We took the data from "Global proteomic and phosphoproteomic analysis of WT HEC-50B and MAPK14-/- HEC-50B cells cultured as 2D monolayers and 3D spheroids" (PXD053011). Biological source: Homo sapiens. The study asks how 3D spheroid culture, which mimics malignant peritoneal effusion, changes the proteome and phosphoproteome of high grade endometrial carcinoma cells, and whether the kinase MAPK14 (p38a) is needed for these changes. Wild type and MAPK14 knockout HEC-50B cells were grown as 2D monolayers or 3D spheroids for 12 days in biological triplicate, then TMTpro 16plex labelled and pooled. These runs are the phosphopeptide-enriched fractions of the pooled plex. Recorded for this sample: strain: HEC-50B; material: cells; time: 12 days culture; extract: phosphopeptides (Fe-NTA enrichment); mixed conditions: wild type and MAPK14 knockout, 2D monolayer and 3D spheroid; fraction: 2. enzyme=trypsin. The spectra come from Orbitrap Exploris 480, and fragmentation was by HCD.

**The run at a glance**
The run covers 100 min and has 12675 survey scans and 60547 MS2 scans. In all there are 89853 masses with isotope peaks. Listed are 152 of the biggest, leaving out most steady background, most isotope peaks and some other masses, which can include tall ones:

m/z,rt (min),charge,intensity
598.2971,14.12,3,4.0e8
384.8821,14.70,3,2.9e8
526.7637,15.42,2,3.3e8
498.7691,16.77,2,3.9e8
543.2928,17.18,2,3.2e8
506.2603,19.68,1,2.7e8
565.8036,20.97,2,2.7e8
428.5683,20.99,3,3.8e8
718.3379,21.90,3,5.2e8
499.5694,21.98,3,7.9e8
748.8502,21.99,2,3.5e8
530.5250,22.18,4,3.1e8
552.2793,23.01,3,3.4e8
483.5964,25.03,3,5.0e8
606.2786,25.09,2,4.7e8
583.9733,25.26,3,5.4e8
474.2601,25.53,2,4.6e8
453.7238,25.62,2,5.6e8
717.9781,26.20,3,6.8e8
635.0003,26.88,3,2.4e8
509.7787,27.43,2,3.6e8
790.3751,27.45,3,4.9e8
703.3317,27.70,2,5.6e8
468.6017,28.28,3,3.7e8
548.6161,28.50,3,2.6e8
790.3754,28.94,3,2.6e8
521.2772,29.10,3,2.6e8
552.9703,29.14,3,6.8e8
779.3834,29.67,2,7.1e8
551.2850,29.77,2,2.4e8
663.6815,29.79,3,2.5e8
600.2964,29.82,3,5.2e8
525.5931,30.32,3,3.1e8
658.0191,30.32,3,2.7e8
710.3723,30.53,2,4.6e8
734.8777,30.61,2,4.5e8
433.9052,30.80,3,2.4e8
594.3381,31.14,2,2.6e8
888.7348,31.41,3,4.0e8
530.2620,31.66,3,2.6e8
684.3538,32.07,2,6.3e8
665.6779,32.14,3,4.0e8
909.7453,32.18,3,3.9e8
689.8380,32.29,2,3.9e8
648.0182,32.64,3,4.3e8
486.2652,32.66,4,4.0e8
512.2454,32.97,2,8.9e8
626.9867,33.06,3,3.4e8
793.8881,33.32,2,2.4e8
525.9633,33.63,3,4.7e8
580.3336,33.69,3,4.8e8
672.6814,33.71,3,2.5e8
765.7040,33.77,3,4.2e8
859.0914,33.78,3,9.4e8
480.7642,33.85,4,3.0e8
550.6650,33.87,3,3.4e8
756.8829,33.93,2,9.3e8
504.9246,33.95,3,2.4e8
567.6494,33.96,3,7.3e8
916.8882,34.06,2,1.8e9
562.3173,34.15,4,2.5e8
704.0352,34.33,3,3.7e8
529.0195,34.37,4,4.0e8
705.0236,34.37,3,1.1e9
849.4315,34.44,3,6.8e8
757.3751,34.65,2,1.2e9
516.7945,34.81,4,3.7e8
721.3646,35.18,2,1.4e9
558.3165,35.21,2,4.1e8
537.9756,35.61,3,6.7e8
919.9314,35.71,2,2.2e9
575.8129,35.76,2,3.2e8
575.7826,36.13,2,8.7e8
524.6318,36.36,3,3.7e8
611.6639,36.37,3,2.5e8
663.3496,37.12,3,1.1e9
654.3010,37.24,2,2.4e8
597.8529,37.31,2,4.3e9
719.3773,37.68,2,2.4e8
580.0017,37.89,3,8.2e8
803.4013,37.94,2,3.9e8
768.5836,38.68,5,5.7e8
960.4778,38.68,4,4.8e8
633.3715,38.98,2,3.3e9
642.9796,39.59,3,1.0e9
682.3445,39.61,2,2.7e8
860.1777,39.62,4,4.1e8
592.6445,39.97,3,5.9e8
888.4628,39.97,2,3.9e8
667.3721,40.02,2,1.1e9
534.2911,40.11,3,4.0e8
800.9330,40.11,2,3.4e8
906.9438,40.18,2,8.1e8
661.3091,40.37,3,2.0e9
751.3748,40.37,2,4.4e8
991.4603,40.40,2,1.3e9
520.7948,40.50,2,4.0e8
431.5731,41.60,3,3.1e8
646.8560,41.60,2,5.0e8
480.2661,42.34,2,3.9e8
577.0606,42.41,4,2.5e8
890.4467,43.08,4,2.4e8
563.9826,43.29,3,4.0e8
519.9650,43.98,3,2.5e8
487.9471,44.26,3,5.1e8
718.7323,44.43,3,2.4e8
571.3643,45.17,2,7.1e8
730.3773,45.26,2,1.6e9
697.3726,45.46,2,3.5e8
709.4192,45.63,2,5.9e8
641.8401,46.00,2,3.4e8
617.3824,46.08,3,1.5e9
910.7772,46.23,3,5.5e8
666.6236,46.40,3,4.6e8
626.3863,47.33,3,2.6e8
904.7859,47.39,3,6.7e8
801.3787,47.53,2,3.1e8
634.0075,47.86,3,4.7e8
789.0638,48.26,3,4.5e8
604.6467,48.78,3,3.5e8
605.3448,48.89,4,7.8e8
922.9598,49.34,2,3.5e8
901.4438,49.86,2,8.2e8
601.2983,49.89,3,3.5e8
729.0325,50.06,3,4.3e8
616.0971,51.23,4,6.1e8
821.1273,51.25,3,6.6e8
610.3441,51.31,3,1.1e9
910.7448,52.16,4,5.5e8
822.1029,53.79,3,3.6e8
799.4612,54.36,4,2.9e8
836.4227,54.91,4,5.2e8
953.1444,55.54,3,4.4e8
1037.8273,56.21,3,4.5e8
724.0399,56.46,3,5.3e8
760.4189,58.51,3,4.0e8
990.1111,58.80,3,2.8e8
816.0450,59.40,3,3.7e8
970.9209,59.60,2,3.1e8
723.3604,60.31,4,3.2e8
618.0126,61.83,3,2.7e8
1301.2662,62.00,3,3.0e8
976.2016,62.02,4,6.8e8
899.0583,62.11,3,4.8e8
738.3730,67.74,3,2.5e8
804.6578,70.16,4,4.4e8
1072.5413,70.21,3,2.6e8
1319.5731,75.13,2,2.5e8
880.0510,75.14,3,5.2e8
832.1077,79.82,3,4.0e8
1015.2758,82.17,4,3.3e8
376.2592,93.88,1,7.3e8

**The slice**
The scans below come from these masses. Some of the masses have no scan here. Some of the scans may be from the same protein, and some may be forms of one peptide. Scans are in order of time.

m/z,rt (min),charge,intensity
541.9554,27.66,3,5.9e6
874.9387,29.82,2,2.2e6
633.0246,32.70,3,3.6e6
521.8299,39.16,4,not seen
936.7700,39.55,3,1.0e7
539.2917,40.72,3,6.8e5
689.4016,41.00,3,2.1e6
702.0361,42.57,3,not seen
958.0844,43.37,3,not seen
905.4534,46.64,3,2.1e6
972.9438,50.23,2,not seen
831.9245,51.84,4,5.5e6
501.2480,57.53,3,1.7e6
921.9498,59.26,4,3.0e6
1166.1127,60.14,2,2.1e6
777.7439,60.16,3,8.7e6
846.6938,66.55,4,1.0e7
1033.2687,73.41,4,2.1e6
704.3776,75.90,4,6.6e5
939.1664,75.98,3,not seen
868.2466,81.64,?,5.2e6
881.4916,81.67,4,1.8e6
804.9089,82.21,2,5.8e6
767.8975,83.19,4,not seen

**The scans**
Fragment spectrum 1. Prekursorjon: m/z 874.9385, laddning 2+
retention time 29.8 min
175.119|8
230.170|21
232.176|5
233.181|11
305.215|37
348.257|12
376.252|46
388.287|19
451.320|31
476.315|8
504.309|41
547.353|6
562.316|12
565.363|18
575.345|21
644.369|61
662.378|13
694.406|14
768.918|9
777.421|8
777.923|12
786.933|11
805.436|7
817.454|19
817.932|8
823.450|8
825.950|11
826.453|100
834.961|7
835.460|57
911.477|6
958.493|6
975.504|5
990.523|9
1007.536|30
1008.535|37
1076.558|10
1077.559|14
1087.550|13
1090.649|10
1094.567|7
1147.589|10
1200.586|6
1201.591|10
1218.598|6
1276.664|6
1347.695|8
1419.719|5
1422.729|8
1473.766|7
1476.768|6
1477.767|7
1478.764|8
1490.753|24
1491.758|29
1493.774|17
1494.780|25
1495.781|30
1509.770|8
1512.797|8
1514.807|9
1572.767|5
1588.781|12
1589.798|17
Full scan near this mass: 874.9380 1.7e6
Putative peptide: (+304.21)-AQAS(+79.97)PSEENK(+304.21)
Match probability: 0.85
Alternatives: (+304.21)-AQASPS(+79.97)EENK(+304.21) (0.10)
Too few site-determining ions to place the modification firmly.
Protein: OTU domain-containing protein 3 (OTUD3, Q5T2D3)
Assigned peaks (best match): 451.320 is y(1), 565.363 is y(2), 694.406 is y(3), 823.450 is y(4), 1007.536 is y(6), 376.252 is b(1), 504.309 is b(2), 575.345 is b(3), 805.436 is y(4)-H2O, 1076.558 is y(7)-H3PO4, 1147.589 is y(8)-H3PO4, 644.369 is b(4)-H3PO4, 1200.586 is b(9)-H3PO4, 348.257 is a(1), 476.315 is a(2), 547.353 is a(3), 825.950 is precursor-H3PO4++, 305.215 is intact tag, 1008.535 is y(6) isotope

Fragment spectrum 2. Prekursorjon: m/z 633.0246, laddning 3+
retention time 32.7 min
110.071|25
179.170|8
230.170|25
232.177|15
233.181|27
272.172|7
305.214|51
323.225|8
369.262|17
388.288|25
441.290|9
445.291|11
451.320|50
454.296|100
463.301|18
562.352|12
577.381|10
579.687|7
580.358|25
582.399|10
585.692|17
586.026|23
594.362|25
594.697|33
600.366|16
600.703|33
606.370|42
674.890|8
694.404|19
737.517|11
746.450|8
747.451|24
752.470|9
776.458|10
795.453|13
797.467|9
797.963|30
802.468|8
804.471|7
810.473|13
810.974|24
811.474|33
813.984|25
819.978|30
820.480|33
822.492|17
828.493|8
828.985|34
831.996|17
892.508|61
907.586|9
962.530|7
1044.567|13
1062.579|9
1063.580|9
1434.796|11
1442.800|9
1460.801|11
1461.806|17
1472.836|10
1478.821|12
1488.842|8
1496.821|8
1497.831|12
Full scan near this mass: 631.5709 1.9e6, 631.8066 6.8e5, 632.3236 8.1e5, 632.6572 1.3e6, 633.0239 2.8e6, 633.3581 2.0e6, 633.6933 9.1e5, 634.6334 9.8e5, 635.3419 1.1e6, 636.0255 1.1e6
Putative peptide: (+304.21)-K(+304.21)TS(+79.97)PTNEK(+304.21)
Match probability: 0.95
Alternatives: none found
Protein: ATPase family AAA domain-containing protein 5 (ATAD5, Q96QE3)
Assigned peaks: 451.320 is y(1), 580.358 is y(2), 694.404 is y(3), 795.453 is y(4), 892.508 is y(5), 737.517 is b(1), 369.262 is b(1)++, 562.352 is y(2)-H2O, 1062.579 is y(7)-H3PO4, 907.586 is b(3)-H3PO4, 454.296 is b(3)-H3PO4++, 674.890 is b(7)-H3PO4++, 600.366 is precursor-H3PO4+++, 305.214 is intact tag, 600.703 is precursor-H3PO4+++ isotope, 1063.580 is y(7)-H3PO4 isotope

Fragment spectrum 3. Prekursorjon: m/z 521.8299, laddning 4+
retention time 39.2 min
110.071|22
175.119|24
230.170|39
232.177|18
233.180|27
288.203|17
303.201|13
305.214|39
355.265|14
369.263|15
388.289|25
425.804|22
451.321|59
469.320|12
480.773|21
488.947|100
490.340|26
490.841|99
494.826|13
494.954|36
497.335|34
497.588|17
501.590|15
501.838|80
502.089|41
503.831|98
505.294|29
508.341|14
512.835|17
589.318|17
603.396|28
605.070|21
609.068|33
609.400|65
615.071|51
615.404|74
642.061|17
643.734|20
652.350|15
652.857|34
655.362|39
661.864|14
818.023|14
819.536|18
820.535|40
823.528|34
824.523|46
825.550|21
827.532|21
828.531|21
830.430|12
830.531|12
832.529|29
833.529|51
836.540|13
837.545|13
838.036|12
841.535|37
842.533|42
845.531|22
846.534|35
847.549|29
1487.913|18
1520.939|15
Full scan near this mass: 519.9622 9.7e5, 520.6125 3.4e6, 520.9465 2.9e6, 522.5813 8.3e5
Putative peptide: (+304.21)-K(+304.21)ISS(+79.97)PK(+304.21)K(+304.21)
Match probability: 0.95
Alternatives: none found
Protein: ATPase family AAA domain-containing protein 5 (ATAD5, Q96QE3)
Assigned peaks: 451.321 is y(1), 490.841 is y(3)++, 369.263 is b(1)++, 425.804 is b(2)++, 469.320 is b(3)++, 503.831 is b(4)-H3PO4++, 497.335 is precursor-H3PO4++++, 305.214 is intact tag, 497.588 is precursor-H3PO4++++ isotope

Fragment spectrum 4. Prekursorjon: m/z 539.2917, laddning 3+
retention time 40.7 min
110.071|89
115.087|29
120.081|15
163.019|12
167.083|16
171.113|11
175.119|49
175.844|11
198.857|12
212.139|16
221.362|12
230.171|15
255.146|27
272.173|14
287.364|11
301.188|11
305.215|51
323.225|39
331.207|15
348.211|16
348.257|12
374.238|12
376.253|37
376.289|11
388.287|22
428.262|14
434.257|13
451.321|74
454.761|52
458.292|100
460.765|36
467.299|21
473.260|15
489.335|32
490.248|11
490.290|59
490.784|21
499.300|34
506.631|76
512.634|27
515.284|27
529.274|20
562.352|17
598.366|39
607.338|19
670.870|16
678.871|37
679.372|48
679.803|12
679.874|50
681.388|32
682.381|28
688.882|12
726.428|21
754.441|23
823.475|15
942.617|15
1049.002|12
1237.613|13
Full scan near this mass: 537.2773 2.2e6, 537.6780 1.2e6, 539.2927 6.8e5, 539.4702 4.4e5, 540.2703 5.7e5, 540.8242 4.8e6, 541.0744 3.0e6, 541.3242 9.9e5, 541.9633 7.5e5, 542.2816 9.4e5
Putative peptide: (+304.21)-AIHS(+79.97)PQVAGVPR
Match probability: 0.99
Alternatives: none found
Protein: Nucleoprotein TPR (TPR, P12270)
Assigned peaks: 175.119 is y(1), 272.173 is y(2), 428.262 is y(4), 499.300 is y(5), 598.366 is y(6), 726.428 is y(7), 823.475 is y(8), 376.253 is b(1), 489.335 is b(2), 255.146 is y(2)-NH3, 515.284 is y(10)-H3PO4++, 348.211 is b(4)-H3PO4++, 460.765 is b(6)-H3PO4++, 348.257 is a(1), 506.631 is precursor-H3PO4+++, 110.071 is imm H, 305.215 is intact tag

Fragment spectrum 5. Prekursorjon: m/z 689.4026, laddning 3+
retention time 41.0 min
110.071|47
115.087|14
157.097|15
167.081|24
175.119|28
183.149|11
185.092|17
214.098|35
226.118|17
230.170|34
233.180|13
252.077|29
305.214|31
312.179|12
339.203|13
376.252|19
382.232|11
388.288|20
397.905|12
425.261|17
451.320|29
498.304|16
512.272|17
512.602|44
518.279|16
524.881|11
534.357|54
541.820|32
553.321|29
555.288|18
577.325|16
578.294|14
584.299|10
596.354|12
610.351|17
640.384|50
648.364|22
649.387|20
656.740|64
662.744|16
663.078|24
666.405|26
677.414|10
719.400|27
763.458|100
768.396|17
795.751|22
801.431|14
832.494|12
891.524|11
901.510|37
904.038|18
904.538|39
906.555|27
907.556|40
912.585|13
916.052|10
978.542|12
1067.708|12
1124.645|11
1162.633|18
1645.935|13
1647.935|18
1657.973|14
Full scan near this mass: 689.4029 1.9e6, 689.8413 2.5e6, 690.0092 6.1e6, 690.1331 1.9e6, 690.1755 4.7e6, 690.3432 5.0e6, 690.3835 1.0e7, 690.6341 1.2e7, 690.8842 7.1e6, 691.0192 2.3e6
Putative peptide: (+304.21)-AGGSAALS(+79.97)PSK(+304.21)K(+304.21)
Match probability: 0.99
Alternatives: none found
Protein: Histone H1.10 (H1-10, Q92522)
Assigned peaks: 451.320 is y(1), 1067.708 is y(4), 534.357 is y(4)++, 376.252 is b(1), 577.325 is b(4), 648.364 is b(5), 719.400 is b(6), 901.510 is b(8)-H3PO4, 656.740 is precursor-H3PO4+++, 305.214 is intact tag

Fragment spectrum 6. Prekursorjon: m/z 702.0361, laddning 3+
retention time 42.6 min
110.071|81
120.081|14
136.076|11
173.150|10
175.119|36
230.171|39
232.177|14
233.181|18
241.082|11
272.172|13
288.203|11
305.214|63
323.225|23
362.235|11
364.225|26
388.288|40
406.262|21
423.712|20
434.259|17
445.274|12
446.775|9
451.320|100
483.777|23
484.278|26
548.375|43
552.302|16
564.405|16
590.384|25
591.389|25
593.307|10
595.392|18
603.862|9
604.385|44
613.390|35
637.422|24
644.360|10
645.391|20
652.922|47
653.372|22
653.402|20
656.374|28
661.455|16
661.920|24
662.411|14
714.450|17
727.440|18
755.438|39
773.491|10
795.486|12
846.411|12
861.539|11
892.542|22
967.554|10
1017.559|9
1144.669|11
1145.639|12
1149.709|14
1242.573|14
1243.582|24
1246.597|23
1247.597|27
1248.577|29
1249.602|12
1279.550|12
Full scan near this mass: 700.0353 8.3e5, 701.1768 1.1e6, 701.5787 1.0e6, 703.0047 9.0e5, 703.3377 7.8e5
Putative peptide: (+304.21)-GGPAS(+79.97)VPSSSPGTSVK(+304.21) via the M+1 peak
Match probability: 0.80
Alternatives: none found
Protein: Cytoplasmic dynein 1 light intermediate chain 2 (DYNC1LI2, O43237), if the peptide is right
Assigned peaks: 451.320 is y(1), 637.422 is y(3), 795.486 is y(5), 892.542 is y(6), 446.775 is y(6)++, 362.235 is b(1), 656.374 is b(5)-H3PO4, 755.438 is b(6)-H3PO4, 305.214 is intact tag

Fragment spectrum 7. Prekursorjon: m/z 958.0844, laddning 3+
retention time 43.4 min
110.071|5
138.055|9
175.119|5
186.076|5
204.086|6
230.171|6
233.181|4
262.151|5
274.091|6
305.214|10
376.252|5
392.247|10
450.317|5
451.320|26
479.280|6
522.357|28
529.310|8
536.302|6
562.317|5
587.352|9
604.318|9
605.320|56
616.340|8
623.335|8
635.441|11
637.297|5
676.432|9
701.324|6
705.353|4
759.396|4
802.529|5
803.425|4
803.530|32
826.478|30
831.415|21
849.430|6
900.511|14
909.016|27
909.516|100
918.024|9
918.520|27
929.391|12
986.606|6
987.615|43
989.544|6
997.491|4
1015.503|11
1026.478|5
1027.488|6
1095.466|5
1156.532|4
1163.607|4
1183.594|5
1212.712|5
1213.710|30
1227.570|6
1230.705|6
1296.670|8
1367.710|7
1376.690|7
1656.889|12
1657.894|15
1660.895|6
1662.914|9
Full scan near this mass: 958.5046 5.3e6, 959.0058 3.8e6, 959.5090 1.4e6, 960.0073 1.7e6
Putative peptide: (+304.21)-AADS(+79.97)QNSGEGNTGAAESSFSQEVSR via the M+2 peak
Match probability: 0.35
Alternatives: (+304.21)-AADSQNS(+79.97)GEGNTGAAESSFSQEVSR via the M+2 peak (0.20); (+304.21)-AADS(+79.97)QNSGEGN(+0.98)TGAAESSFSQEVSR via the M+1 peak (0.15); (+304.21)-AADS(+79.97)QN(+0.98)SGEGNTGAAESSFSQEVSR via the M+1 peak (0.10)
Protein: Nucleoprotein TPR (TPR, P12270), if the peptide is right
Assigned peaks (best match): 175.119 is y(1), 262.151 is y(2), 705.353 is y(6), 1026.478 is y(9), 376.252 is b(1), 562.317 is b(3), 759.396 is b(5)-H3PO4, 305.214 is intact tag, 1027.488 is y(9) isotope

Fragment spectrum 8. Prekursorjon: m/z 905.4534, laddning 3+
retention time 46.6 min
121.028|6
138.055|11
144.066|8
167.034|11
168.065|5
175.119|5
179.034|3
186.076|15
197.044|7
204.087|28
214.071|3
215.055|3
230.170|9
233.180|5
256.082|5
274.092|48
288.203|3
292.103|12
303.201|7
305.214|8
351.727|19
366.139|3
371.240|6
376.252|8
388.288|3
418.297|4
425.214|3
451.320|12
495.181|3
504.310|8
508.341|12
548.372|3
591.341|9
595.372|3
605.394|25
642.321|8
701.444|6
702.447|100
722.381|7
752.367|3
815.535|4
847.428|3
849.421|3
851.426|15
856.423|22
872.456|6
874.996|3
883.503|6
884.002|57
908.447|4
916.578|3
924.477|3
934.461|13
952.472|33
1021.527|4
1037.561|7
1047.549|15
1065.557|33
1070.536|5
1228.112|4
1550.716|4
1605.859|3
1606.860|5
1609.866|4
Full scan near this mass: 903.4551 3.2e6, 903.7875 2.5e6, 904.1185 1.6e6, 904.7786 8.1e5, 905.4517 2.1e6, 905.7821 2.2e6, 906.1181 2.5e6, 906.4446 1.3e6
Putative peptide: (+304.21)-AQSMETLPPGK(+304.21) with O-linked sugar of composition HexNAc1Hex1NeuAc2 (+947.323 Da) (unlocalised)
Match probability: 0.90
Alternatives: none found
Protein: Polypeptide N-acetylgalactosaminyltransferase 2 (GALNT2, Q10471)
Assigned peaks: 451.320 is y(1), 508.341 is y(2), 605.394 is y(3), 303.201 is y(3)++, 702.447 is y(4), 351.727 is y(4)++, 815.535 is y(5), 916.578 is y(6), 376.252 is b(1), 504.310 is b(2), 591.341 is b(3), 722.381 is b(4), 851.426 is b(5), 952.472 is b(6), 1065.557 is b(7), 934.461 is b(6)-H2O, 1047.549 is b(7)-H2O, 924.477 is a(6), 1037.561 is a(7), 138.055 is ox HexNAc fragment, 144.066 is ox HexNAc fragment, 168.065 is ox HexNAc-2H2O, 186.076 is ox HexNAc-H2O, 204.087 is ox HexNAc, 274.092 is ox NeuAc-H2O, 292.103 is ox NeuAc, 366.139 is ox HexHexNAc, 884.002 is Y0++, 305.214 is intact tag

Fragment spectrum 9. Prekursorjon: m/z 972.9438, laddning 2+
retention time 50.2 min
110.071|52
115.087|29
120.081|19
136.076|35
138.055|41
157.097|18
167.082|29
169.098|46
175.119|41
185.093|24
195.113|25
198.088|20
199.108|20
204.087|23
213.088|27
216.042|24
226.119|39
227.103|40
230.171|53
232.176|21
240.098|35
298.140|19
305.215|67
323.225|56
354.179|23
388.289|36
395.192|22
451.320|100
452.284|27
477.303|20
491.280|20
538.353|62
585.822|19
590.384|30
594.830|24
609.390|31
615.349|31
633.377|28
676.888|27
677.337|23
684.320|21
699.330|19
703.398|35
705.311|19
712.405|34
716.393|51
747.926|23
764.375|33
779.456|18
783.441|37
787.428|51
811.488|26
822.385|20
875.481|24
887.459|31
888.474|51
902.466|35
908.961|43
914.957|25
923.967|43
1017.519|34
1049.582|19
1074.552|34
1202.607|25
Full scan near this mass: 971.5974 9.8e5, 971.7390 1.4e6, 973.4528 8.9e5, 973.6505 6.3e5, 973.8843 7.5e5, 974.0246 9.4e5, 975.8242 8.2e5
Putative peptide: (+304.21)-FYTATEGQY(+79.97)QQQP
Match probability: 0.99
Alternatives: none found
Protein: Tyrosine-protein kinase Lyn (LYN, P07948)
Assigned peaks: 452.284 is b(1), 615.349 is b(2), 716.393 is b(3), 787.428 is b(4), 888.474 is b(5), 1017.519 is b(6), 1074.552 is b(7), 1202.607 is b(8), 226.119 is y(2)-H2O, 227.103 is y(2)-NH3, 354.179 is y(3)-H2O, 923.967 is precursor-H3PO4++, 120.081 is imm F, 136.076 is imm Y, 216.042 is imm Y(ph), 305.215 is intact tag

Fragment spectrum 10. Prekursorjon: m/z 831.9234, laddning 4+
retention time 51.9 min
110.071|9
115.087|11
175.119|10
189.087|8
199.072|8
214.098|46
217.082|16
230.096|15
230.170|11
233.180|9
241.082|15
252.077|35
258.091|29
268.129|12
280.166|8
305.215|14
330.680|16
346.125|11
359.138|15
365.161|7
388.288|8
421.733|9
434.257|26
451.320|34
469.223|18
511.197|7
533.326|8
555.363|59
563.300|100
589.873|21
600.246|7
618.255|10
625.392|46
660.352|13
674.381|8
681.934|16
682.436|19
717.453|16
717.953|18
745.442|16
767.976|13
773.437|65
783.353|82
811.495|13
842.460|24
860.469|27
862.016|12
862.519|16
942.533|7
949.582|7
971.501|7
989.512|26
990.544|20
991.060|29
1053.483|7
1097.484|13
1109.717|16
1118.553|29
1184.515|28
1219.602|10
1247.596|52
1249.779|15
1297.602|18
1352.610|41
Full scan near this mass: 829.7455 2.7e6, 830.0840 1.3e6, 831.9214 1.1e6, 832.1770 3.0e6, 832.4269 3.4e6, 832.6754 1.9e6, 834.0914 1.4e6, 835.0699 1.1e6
Putative peptide: (+304.21)-EEPLSEEEPC(+57.02)TSTAIAS(+79.97)PEK(+304.21)K(+304.21)
Match probability: 0.99
Alternatives: none found
Protein: Nucleolar protein 58 (NOP58, Q9Y2X3)
Assigned peaks: 451.320 is y(1), 1109.717 is y(4), 555.363 is y(4)++, 674.381 is y(6)++, 434.257 is b(1), 563.300 is b(2), 660.352 is b(3), 773.437 is b(4), 860.469 is b(5), 989.512 is b(6), 1118.553 is b(7), 1247.596 is b(8), 589.873 is y(5)-H3PO4++, 1249.779 is y(6)-H3PO4, 625.392 is y(6)-H3PO4++, 681.934 is y(7)-H3PO4++, 717.453 is y(8)-H3PO4++, 767.976 is y(9)-H3PO4++, 811.495 is y(10)-H3PO4++, 862.016 is y(11)-H3PO4++, 842.460 is b(5)-H2O, 971.501 is b(6)-H2O, 745.442 is a(4), 1219.602 is a(8), 189.087 is internal-TS, 199.072 is internal-SE-H2O, 217.082 is internal-SE, 230.096 is internal-PC(+57.02)-CO, 258.091 is internal-PC(+57.02), 346.125 is internal-SEE, 359.138 is internal-PC(+57.02)T, 618.255 is internal-PC(+57.02)TSTA, 305.215 is intact tag, 682.436 is y(7)-H3PO4++ isotope, 717.953 is y(8)-H3PO4++ isotope, 862.519 is y(11)-H3PO4++ isotope

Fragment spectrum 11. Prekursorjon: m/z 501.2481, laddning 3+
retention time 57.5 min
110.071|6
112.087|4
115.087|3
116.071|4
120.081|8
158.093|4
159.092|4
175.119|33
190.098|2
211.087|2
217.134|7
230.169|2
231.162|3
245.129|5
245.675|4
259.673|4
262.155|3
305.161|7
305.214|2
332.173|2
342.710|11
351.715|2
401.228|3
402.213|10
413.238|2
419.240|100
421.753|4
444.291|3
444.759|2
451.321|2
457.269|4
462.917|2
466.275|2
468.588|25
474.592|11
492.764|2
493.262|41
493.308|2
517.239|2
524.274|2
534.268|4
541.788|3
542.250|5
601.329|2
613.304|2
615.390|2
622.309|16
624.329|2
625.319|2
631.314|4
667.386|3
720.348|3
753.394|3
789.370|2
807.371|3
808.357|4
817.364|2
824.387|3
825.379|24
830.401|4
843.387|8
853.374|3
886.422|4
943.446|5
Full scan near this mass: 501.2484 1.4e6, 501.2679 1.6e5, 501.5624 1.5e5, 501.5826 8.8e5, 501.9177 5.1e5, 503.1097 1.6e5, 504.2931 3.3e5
Putative peptide: (+304.21)-RGPS(+79.97)WDPFR
Match probability: 0.99
Alternatives: none found
Protein: Heat shock protein beta-1 (HSPB1, P04792)
Assigned peaks: 175.119 is y(1), 419.240 is y(3), 534.268 is y(4), 720.348 is y(5), 231.162 is b(1)++, 259.673 is b(2)++, 615.390 is b(3), 542.250 is b(6)++, 158.093 is y(1)-NH3, 305.161 is y(2)-NH3, 401.228 is y(3)-H2O, 402.213 is y(3)-NH3, 517.239 is y(4)-NH3, 789.370 is y(6)-H3PO4, 886.422 is y(7)-H3PO4, 943.446 is y(8)-H3PO4, 342.710 is b(4)-H3PO4++, 493.262 is b(6)-H3PO4++, 541.788 is b(7)-H3PO4++, 468.588 is precursor-H3PO4+++, 217.134 is internal-PF-CO, 245.129 is internal-PF, 112.087 is imm R-NH3, 120.081 is imm F, 159.092 is imm W, 305.214 is intact tag

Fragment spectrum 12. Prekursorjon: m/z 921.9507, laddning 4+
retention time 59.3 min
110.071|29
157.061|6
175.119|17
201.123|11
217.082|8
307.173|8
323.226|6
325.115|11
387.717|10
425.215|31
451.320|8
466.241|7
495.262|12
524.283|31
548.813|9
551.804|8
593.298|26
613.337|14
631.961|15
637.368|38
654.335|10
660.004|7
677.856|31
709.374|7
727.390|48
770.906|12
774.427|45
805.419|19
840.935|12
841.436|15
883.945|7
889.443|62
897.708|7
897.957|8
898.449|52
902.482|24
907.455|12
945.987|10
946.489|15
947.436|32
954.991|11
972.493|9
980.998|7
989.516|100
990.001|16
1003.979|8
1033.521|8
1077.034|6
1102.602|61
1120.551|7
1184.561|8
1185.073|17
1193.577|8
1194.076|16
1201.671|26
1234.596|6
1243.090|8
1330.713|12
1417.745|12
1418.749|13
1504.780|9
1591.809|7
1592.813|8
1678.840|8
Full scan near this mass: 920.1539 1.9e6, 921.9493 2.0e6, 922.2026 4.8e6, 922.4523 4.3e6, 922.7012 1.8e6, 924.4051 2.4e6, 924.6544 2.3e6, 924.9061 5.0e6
Putative peptide: (+304.21)-GNHVIRDEEVSS(+79.97)ADISSSSEVISQHLVSYR
Match probability: 0.95
Alternatives: none found
Protein: Nucleoprotein TPR (TPR, P12270)
Assigned peaks: 175.119 is y(1), 425.215 is y(3), 524.283 is y(4), 637.368 is y(5), 774.427 is y(6), 387.717 is y(6)++, 902.482 is y(7), 989.516 is y(8), 495.262 is y(8)++, 1102.602 is y(9), 551.804 is y(9)++, 1201.671 is y(10), 1330.713 is y(11), 1417.745 is y(12), 709.374 is y(12)++, 1504.780 is y(13), 1591.809 is y(14), 1678.840 is y(15), 660.004 is y(18)+++, 613.337 is b(3), 307.173 is b(3)++, 548.813 is b(7)++, 677.856 is b(9)++, 727.390 is b(10)++, 770.906 is b(11)++, 947.436 is b(14)++, 631.961 is b(14)+++, 1003.979 is b(15)++, 972.493 is y(8)-NH3, 805.419 is b(12)-H3PO4++, 840.935 is b(13)-H3PO4++, 898.449 is b(14)-H3PO4++, 954.991 is b(15)-H3PO4++, 1193.577 is b(20)-H3PO4++, 201.123 is internal-IS, 217.082 is internal-SE, 466.241 is internal-ISQH, 110.071 is imm H, 841.436 is b(13)-H3PO4++ isotope, 1194.076 is b(20)-H3PO4++ isotope, 1418.749 is y(12) isotope, 1592.813 is y(14) isotope

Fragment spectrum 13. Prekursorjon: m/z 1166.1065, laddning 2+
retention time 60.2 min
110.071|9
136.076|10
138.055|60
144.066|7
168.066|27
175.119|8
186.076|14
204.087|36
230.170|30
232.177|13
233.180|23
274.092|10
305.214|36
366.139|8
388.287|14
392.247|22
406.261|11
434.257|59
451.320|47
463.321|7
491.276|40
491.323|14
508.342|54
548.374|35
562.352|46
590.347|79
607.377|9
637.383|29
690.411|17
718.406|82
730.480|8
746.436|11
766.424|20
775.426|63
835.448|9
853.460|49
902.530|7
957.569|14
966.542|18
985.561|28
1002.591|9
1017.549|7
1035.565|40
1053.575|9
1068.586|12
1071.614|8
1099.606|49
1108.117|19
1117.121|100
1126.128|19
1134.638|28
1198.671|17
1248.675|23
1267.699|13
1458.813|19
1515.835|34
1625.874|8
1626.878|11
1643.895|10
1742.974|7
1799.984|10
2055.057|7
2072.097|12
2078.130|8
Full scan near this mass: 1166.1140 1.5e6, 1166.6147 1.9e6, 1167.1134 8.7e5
Putative peptide: (+304.21)-EGVQGPLNVS(+79.97)LSEEGK(+304.21)
Match probability: 0.98
Alternatives: none found
Protein: Nucleoprotein TPR (TPR, P12270)
Assigned peaks: 451.320 is y(1), 508.342 is y(2), 637.383 is y(3), 766.424 is y(4), 853.460 is y(5), 966.542 is y(6), 434.257 is b(1), 491.276 is b(2), 590.347 is b(3), 718.406 is b(4), 775.426 is b(5), 985.561 is b(7), 1099.606 is b(8), 1198.671 is b(9), 835.448 is y(5)-H2O, 1035.565 is y(7)-H3PO4, 1134.638 is y(8)-H3PO4, 1248.675 is y(9)-H3PO4, 1458.813 is y(11)-H3PO4, 1515.835 is y(12)-H3PO4, 1643.895 is y(13)-H3PO4, 1742.974 is y(14)-H3PO4, 1799.984 is y(15)-H3PO4, 1267.699 is b(10)-H3PO4, 406.261 is a(1), 562.352 is a(3), 690.411 is a(4), 957.569 is a(7), 1071.614 is a(8), 1117.121 is precursor-H3PO4++, 305.214 is intact tag

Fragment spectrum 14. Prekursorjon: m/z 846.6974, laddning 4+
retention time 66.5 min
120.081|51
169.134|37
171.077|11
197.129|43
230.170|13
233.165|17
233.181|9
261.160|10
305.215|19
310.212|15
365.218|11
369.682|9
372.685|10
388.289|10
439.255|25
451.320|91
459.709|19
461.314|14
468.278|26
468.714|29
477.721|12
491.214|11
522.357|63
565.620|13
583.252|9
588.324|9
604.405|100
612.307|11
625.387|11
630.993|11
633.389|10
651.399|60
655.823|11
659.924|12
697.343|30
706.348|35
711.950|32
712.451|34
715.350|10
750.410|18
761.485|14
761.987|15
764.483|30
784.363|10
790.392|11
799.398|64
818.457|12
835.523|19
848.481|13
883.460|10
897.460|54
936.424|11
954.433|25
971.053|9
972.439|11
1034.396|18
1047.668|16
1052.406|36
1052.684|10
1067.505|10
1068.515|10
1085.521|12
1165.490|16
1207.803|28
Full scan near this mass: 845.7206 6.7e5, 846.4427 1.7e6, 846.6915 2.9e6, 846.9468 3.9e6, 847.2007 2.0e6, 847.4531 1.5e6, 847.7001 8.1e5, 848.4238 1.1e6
Putative peptide: (+304.21)-RPSTSQTVST(+79.97)PAPVPVIESTEAIEAK(+304.21)
Match probability: 0.45
Alternatives: (+304.21)-RPSTSQTVS(+79.97)TPAPVPVIESTEAIEAK(+304.21) (0.20); (+304.21)-RPSTSQT(+79.97)VSTPAPVPVIESTEAIEAK(+304.21) (0.10); (+304.21)-RPSTS(+79.97)QTVSTPAPVPVIESTEAIEAK(+304.21) (0.05)
Too few site-determining ions to place the modification firmly.
Protein: Nucleoprotein TPR (TPR, P12270)
Assigned peaks (best match): 451.320 is y(1), 522.357 is y(2), 651.399 is y(3), 764.483 is y(4), 835.523 is y(5), 461.314 is b(1), 715.350 is b(10)++, 799.398 is b(12)++, 897.460 is b(14)++, 633.389 is y(3)-H2O, 365.218 is b(4)-NH3++, 706.348 is b(10)-H2O++, 750.410 is b(12)-H3PO4++, 790.392 is b(12)-H2O++, 310.212 is internal-PVI, 439.255 is internal-PVIE, 305.215 is intact tag

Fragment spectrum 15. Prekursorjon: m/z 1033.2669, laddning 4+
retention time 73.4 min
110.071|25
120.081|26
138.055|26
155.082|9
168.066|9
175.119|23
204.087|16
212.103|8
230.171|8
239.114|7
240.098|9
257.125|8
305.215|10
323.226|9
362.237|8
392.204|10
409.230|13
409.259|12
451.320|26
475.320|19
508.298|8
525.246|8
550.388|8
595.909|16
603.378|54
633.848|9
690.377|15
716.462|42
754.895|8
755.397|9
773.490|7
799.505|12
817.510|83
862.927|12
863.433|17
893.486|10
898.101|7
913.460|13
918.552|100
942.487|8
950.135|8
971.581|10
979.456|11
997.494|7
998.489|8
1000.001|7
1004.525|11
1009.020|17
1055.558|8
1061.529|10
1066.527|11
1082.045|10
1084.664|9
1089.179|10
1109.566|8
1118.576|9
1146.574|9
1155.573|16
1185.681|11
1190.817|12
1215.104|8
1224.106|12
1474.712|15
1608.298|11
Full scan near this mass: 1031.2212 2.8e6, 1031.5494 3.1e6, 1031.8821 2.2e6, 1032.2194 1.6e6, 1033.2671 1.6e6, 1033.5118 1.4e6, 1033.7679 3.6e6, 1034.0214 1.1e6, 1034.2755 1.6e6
Putative peptide: (+304.21)-GLQLTPGIGGMQQHFFDDEDRTVPST(+79.97)PTLVVPHR
Match probability: 0.70
Alternatives: (+304.21)-GLQLTPGIGGMQQHFFDDEDRTVPS(+79.97)TPTLVVPHR (0.25)
Too few site-determining ions to place the modification firmly.
Protein: Nucleoprotein TPR (TPR, P12270)
Assigned peaks (best match): 175.119 is y(1), 409.230 is y(3), 508.298 is y(4), 918.552 is y(8), 362.237 is b(1), 475.320 is b(2), 603.378 is b(3), 716.462 is b(4), 817.510 is b(5), 971.581 is b(7), 1084.664 is b(8), 392.204 is y(3)-NH3, 1185.681 is y(11)-H3PO4, 893.486 is y(16)-H3PO4++, 1082.045 is y(19)-H3PO4++, 1155.573 is y(20)-H3PO4++, 1224.106 is y(21)-H3PO4++, 1474.712 is y(26)-H3PO4++, 1608.298 is y(29)-H3PO4++, 799.505 is b(5)-H2O, 155.082 is internal-PG, 257.125 is internal-QQ, 110.071 is imm H, 120.081 is imm F, 305.215 is intact tag

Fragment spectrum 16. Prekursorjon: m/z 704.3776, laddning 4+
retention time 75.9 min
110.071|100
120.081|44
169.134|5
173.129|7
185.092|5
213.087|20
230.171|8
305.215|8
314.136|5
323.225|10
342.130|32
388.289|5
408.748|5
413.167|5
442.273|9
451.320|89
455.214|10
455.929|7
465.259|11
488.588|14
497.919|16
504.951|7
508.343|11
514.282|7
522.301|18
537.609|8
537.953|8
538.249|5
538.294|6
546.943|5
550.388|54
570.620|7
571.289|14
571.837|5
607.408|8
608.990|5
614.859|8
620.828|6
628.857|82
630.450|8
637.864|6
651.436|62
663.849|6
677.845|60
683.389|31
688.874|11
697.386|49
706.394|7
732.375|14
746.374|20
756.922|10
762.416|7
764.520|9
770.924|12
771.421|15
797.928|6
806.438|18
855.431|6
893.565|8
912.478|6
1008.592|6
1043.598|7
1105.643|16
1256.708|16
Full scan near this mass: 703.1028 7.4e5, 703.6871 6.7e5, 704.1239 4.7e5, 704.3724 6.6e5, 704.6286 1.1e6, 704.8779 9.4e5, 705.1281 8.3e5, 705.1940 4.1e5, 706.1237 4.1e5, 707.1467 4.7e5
Putative peptide: (+304.21)-WRVS(+79.97)LDVNHFAPDELTVK(+304.21)
Match probability: 0.99
Alternatives: none found
Protein: Heat shock protein beta-1 (HSPB1, P04792)
Assigned peaks: 451.320 is y(1), 550.388 is y(2), 651.436 is y(3), 764.520 is y(4), 893.565 is y(5), 1008.592 is y(6), 1105.643 is y(7), 571.289 is b(6)++, 620.828 is b(7)++, 677.845 is b(8)++, 746.374 is b(9)++, 497.919 is b(9)+++, 546.943 is b(10)+++, 855.431 is b(11)++, 570.620 is b(11)+++, 1043.598 is b(6)-H3PO4, 522.301 is b(6)-H3PO4++, 571.837 is b(7)-H3PO4++, 1256.708 is b(8)-H3PO4, 628.857 is b(8)-H3PO4++, 697.386 is b(9)-H3PO4++, 770.924 is b(10)-H3PO4++, 806.438 is b(11)-H3PO4++, 912.478 is b(13)-H3PO4++, 185.092 is internal-PD-CO, 213.087 is internal-PD, 342.130 is internal-PDE, 413.167 is internal-APDE, 455.214 is internal-PDEL, 110.071 is imm H, 120.081 is imm F, 305.215 is intact tag, 771.421 is b(10)-H3PO4++ isotope

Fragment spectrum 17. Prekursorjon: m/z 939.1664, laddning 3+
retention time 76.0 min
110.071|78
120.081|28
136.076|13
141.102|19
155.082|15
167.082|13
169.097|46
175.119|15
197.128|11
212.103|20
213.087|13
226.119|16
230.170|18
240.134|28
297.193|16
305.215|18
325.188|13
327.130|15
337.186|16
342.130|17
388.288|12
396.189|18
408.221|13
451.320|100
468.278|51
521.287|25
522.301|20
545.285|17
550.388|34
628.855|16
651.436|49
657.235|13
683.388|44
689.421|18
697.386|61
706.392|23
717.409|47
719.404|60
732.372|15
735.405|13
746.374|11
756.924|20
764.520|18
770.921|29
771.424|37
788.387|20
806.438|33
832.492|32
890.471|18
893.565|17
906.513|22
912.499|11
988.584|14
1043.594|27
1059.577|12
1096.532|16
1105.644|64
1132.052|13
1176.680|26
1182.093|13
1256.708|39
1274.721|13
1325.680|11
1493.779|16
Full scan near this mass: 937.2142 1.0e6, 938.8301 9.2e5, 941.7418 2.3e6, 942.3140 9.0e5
Putative peptide: (+304.21)-WRVS(+79.97)LDVNHFAPDELTVK(+304.21) via the M+1 peak
Match probability: 0.99
Alternatives: none found
Protein: Heat shock protein beta-1 (HSPB1, P04792)
Assigned peaks: 451.320 is y(1), 550.388 is y(2), 651.436 is y(3), 764.520 is y(4), 893.565 is y(5), 1105.644 is y(7), 1176.680 is y(8), 746.374 is b(9)++, 1043.594 is b(6)-H3PO4, 522.301 is b(6)-H3PO4++, 1256.708 is b(8)-H3PO4, 628.855 is b(8)-H3PO4++, 697.386 is b(9)-H3PO4++, 770.921 is b(10)-H3PO4++, 806.438 is b(11)-H3PO4++, 141.102 is internal-AP-CO, 169.097 is internal-AP, 213.087 is internal-PD, 342.130 is internal-PDE, 110.071 is imm H, 120.081 is imm F, 305.215 is intact tag, 771.424 is b(10)-H3PO4++ isotope

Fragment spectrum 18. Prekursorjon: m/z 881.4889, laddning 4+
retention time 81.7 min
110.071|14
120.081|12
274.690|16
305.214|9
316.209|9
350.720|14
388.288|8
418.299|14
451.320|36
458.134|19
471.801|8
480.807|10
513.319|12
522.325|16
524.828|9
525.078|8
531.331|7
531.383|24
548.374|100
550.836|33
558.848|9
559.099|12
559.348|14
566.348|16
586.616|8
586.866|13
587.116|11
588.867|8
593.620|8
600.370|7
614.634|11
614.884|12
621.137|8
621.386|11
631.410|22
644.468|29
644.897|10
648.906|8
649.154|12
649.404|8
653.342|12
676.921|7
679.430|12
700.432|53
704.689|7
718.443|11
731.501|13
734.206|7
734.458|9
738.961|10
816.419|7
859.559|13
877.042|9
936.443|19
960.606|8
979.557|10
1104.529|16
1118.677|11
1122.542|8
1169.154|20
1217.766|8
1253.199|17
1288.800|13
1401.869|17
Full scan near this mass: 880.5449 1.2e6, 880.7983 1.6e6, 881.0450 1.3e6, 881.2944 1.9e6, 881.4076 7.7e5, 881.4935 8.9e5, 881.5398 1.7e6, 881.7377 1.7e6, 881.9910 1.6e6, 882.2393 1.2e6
Putative peptide: (+304.21)-ILLSQTTGVAIPLHASSLDDVSLAST(+79.97)PK(+304.21)
Match probability: 0.98
Alternatives: none found
Protein: Nucleoprotein TPR (TPR, P12270)
Assigned peaks: 451.320 is y(1), 548.374 is y(2), 274.690 is y(2)++, 816.419 is y(4), 418.299 is b(1), 531.383 is b(2), 644.468 is b(3), 731.501 is b(4), 859.559 is b(5), 960.606 is b(6), 1118.677 is b(8), 1401.869 is b(11), 1169.154 is b(20)++, 631.410 is y(3)-H3PO4, 316.209 is y(3)-H3PO4++, 718.443 is y(4)-H3PO4, 1253.199 is b(22)-H2O++, 110.071 is imm H, 305.214 is intact tag

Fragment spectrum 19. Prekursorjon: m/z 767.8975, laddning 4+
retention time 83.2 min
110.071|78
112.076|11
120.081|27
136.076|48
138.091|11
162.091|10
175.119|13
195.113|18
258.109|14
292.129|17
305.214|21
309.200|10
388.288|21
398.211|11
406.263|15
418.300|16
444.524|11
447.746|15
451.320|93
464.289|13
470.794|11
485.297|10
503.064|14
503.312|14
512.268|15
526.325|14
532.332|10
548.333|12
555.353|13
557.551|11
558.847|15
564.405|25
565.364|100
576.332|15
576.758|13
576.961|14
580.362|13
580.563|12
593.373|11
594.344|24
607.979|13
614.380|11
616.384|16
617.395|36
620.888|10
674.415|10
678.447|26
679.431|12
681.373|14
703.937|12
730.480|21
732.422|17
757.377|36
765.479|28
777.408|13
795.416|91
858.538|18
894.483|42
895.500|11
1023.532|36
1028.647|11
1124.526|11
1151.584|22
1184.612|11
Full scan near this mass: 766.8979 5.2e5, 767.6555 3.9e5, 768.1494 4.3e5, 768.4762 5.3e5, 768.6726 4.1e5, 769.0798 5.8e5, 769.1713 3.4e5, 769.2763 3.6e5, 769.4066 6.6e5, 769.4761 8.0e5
Putative peptide: (+304.21)-TSTSNVEQYQAMVTSLEESLNK(+304.21) via the M+1 peak
Match probability: 0.98
Alternatives: none found
Protein: Nucleoprotein TPR (TPR, P12270)
Assigned peaks: 451.320 is y(1), 565.364 is y(2), 678.447 is y(3), 765.479 is y(4), 406.263 is b(1), 594.344 is b(3), 681.373 is b(4), 795.416 is b(5), 894.483 is b(6), 1023.532 is b(7), 1151.584 is b(8), 548.333 is y(2)-NH3, 576.332 is b(3)-H2O, 777.408 is b(5)-H2O, 258.109 is internal-EQ, 292.129 is internal-QY, 136.076 is imm Y, 305.214 is intact tag

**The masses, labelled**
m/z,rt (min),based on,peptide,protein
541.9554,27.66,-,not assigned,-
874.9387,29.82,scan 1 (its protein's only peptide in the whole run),(+304.21)-AQAS(+79.97)PSEENK(+304.21) (site uncertain),OTUD3 (rests on one peptide)
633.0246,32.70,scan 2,(+304.21)-K(+304.21)TS(+79.97)PTNEK(+304.21),ATAD5
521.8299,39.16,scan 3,(+304.21)-K(+304.21)ISS(+79.97)PK(+304.21)K(+304.21),ATAD5
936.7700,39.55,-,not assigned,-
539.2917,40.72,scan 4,(+304.21)-AIHS(+79.97)PQVAGVPR,TPR
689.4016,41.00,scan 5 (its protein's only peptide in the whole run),(+304.21)-AGGSAALS(+79.97)PSK(+304.21)K(+304.21),H1-10 (rests on one peptide)
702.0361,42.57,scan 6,(+304.21)-GGPAS(+79.97)VPSSSPGTSVK(+304.21) via the M+1 peak (uncertain),"DYNC1LI2, if the peptide is right"
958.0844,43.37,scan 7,(+304.21)-AADS(+79.97)QNSGEGNTGAAESSFSQEVSR via the M+2 peak (only a guess),"TPR, if the peptide is right"
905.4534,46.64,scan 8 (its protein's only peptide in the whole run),(+304.21)-AQSMETLPPGK(+304.21) with O-linked sugar of composition HexNAc1Hex1NeuAc2 (+947.323 Da); the site is not settled,GALNT2 (rests on one peptide)
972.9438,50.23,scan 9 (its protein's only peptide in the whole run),(+304.21)-FYTATEGQY(+79.97)QQQP,LYN (rests on one peptide)
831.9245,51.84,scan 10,(+304.21)-EEPLSEEEPC(+57.02)TSTAIAS(+79.97)PEK(+304.21)K(+304.21),NOP58
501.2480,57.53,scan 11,(+304.21)-RGPS(+79.97)WDPFR,HSPB1
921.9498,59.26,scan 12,(+304.21)-GNHVIRDEEVSS(+79.97)ADISSSSEVISQHLVSYR,TPR
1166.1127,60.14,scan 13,(+304.21)-EGVQGPLNVS(+79.97)LSEEGK(+304.21),TPR
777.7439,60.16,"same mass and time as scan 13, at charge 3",(+304.21)-EGVQGPLNVS(+79.97)LSEEGK(+304.21),TPR
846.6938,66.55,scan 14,(+304.21)-RPSTSQTVST(+79.97)PAPVPVIESTEAIEAK(+304.21) (site uncertain),TPR
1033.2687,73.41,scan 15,(+304.21)-GLQLTPGIGGMQQHFFDDEDRTVPST(+79.97)PTLVVPHR (site uncertain),TPR
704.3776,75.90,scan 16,(+304.21)-WRVS(+79.97)LDVNHFAPDELTVK(+304.21),HSPB1
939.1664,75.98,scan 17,(+304.21)-WRVS(+79.97)LDVNHFAPDELTVK(+304.21) via the M+1 peak,HSPB1
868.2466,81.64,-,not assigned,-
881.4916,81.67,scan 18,(+304.21)-ILLSQTTGVAIPLHASSLDDVSLAST(+79.97)PK(+304.21),TPR
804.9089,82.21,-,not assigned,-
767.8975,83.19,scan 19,(+304.21)-TSTSNVEQYQAMVTSLEESLNK(+304.21) via the M+1 peak,TPR

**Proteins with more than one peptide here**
- Scans 2 and 3: 2 peptides of ATPase family AAA domain-containing protein 5 (ATAD5, Q96QE3). These scans cover residues 68-75 and 1204-1210 of its 1844 residues.
- Scans 4, 12, 13, 14, 15, 18 and 19: 7 peptides of Nucleoprotein TPR (TPR, P12270). These scans cover residues 512-541, 616-669, 957-978, 1176-1191, 2112-2145 and 2152-2163 of its 2363 residues. Scan 7 may belong here too.
- Scans 11, 16 and 17: 2 peptides of Heat shock protein beta-1 (HSPB1, P04792). These scans cover residues 12-20 and 95-112 of its 205 residues.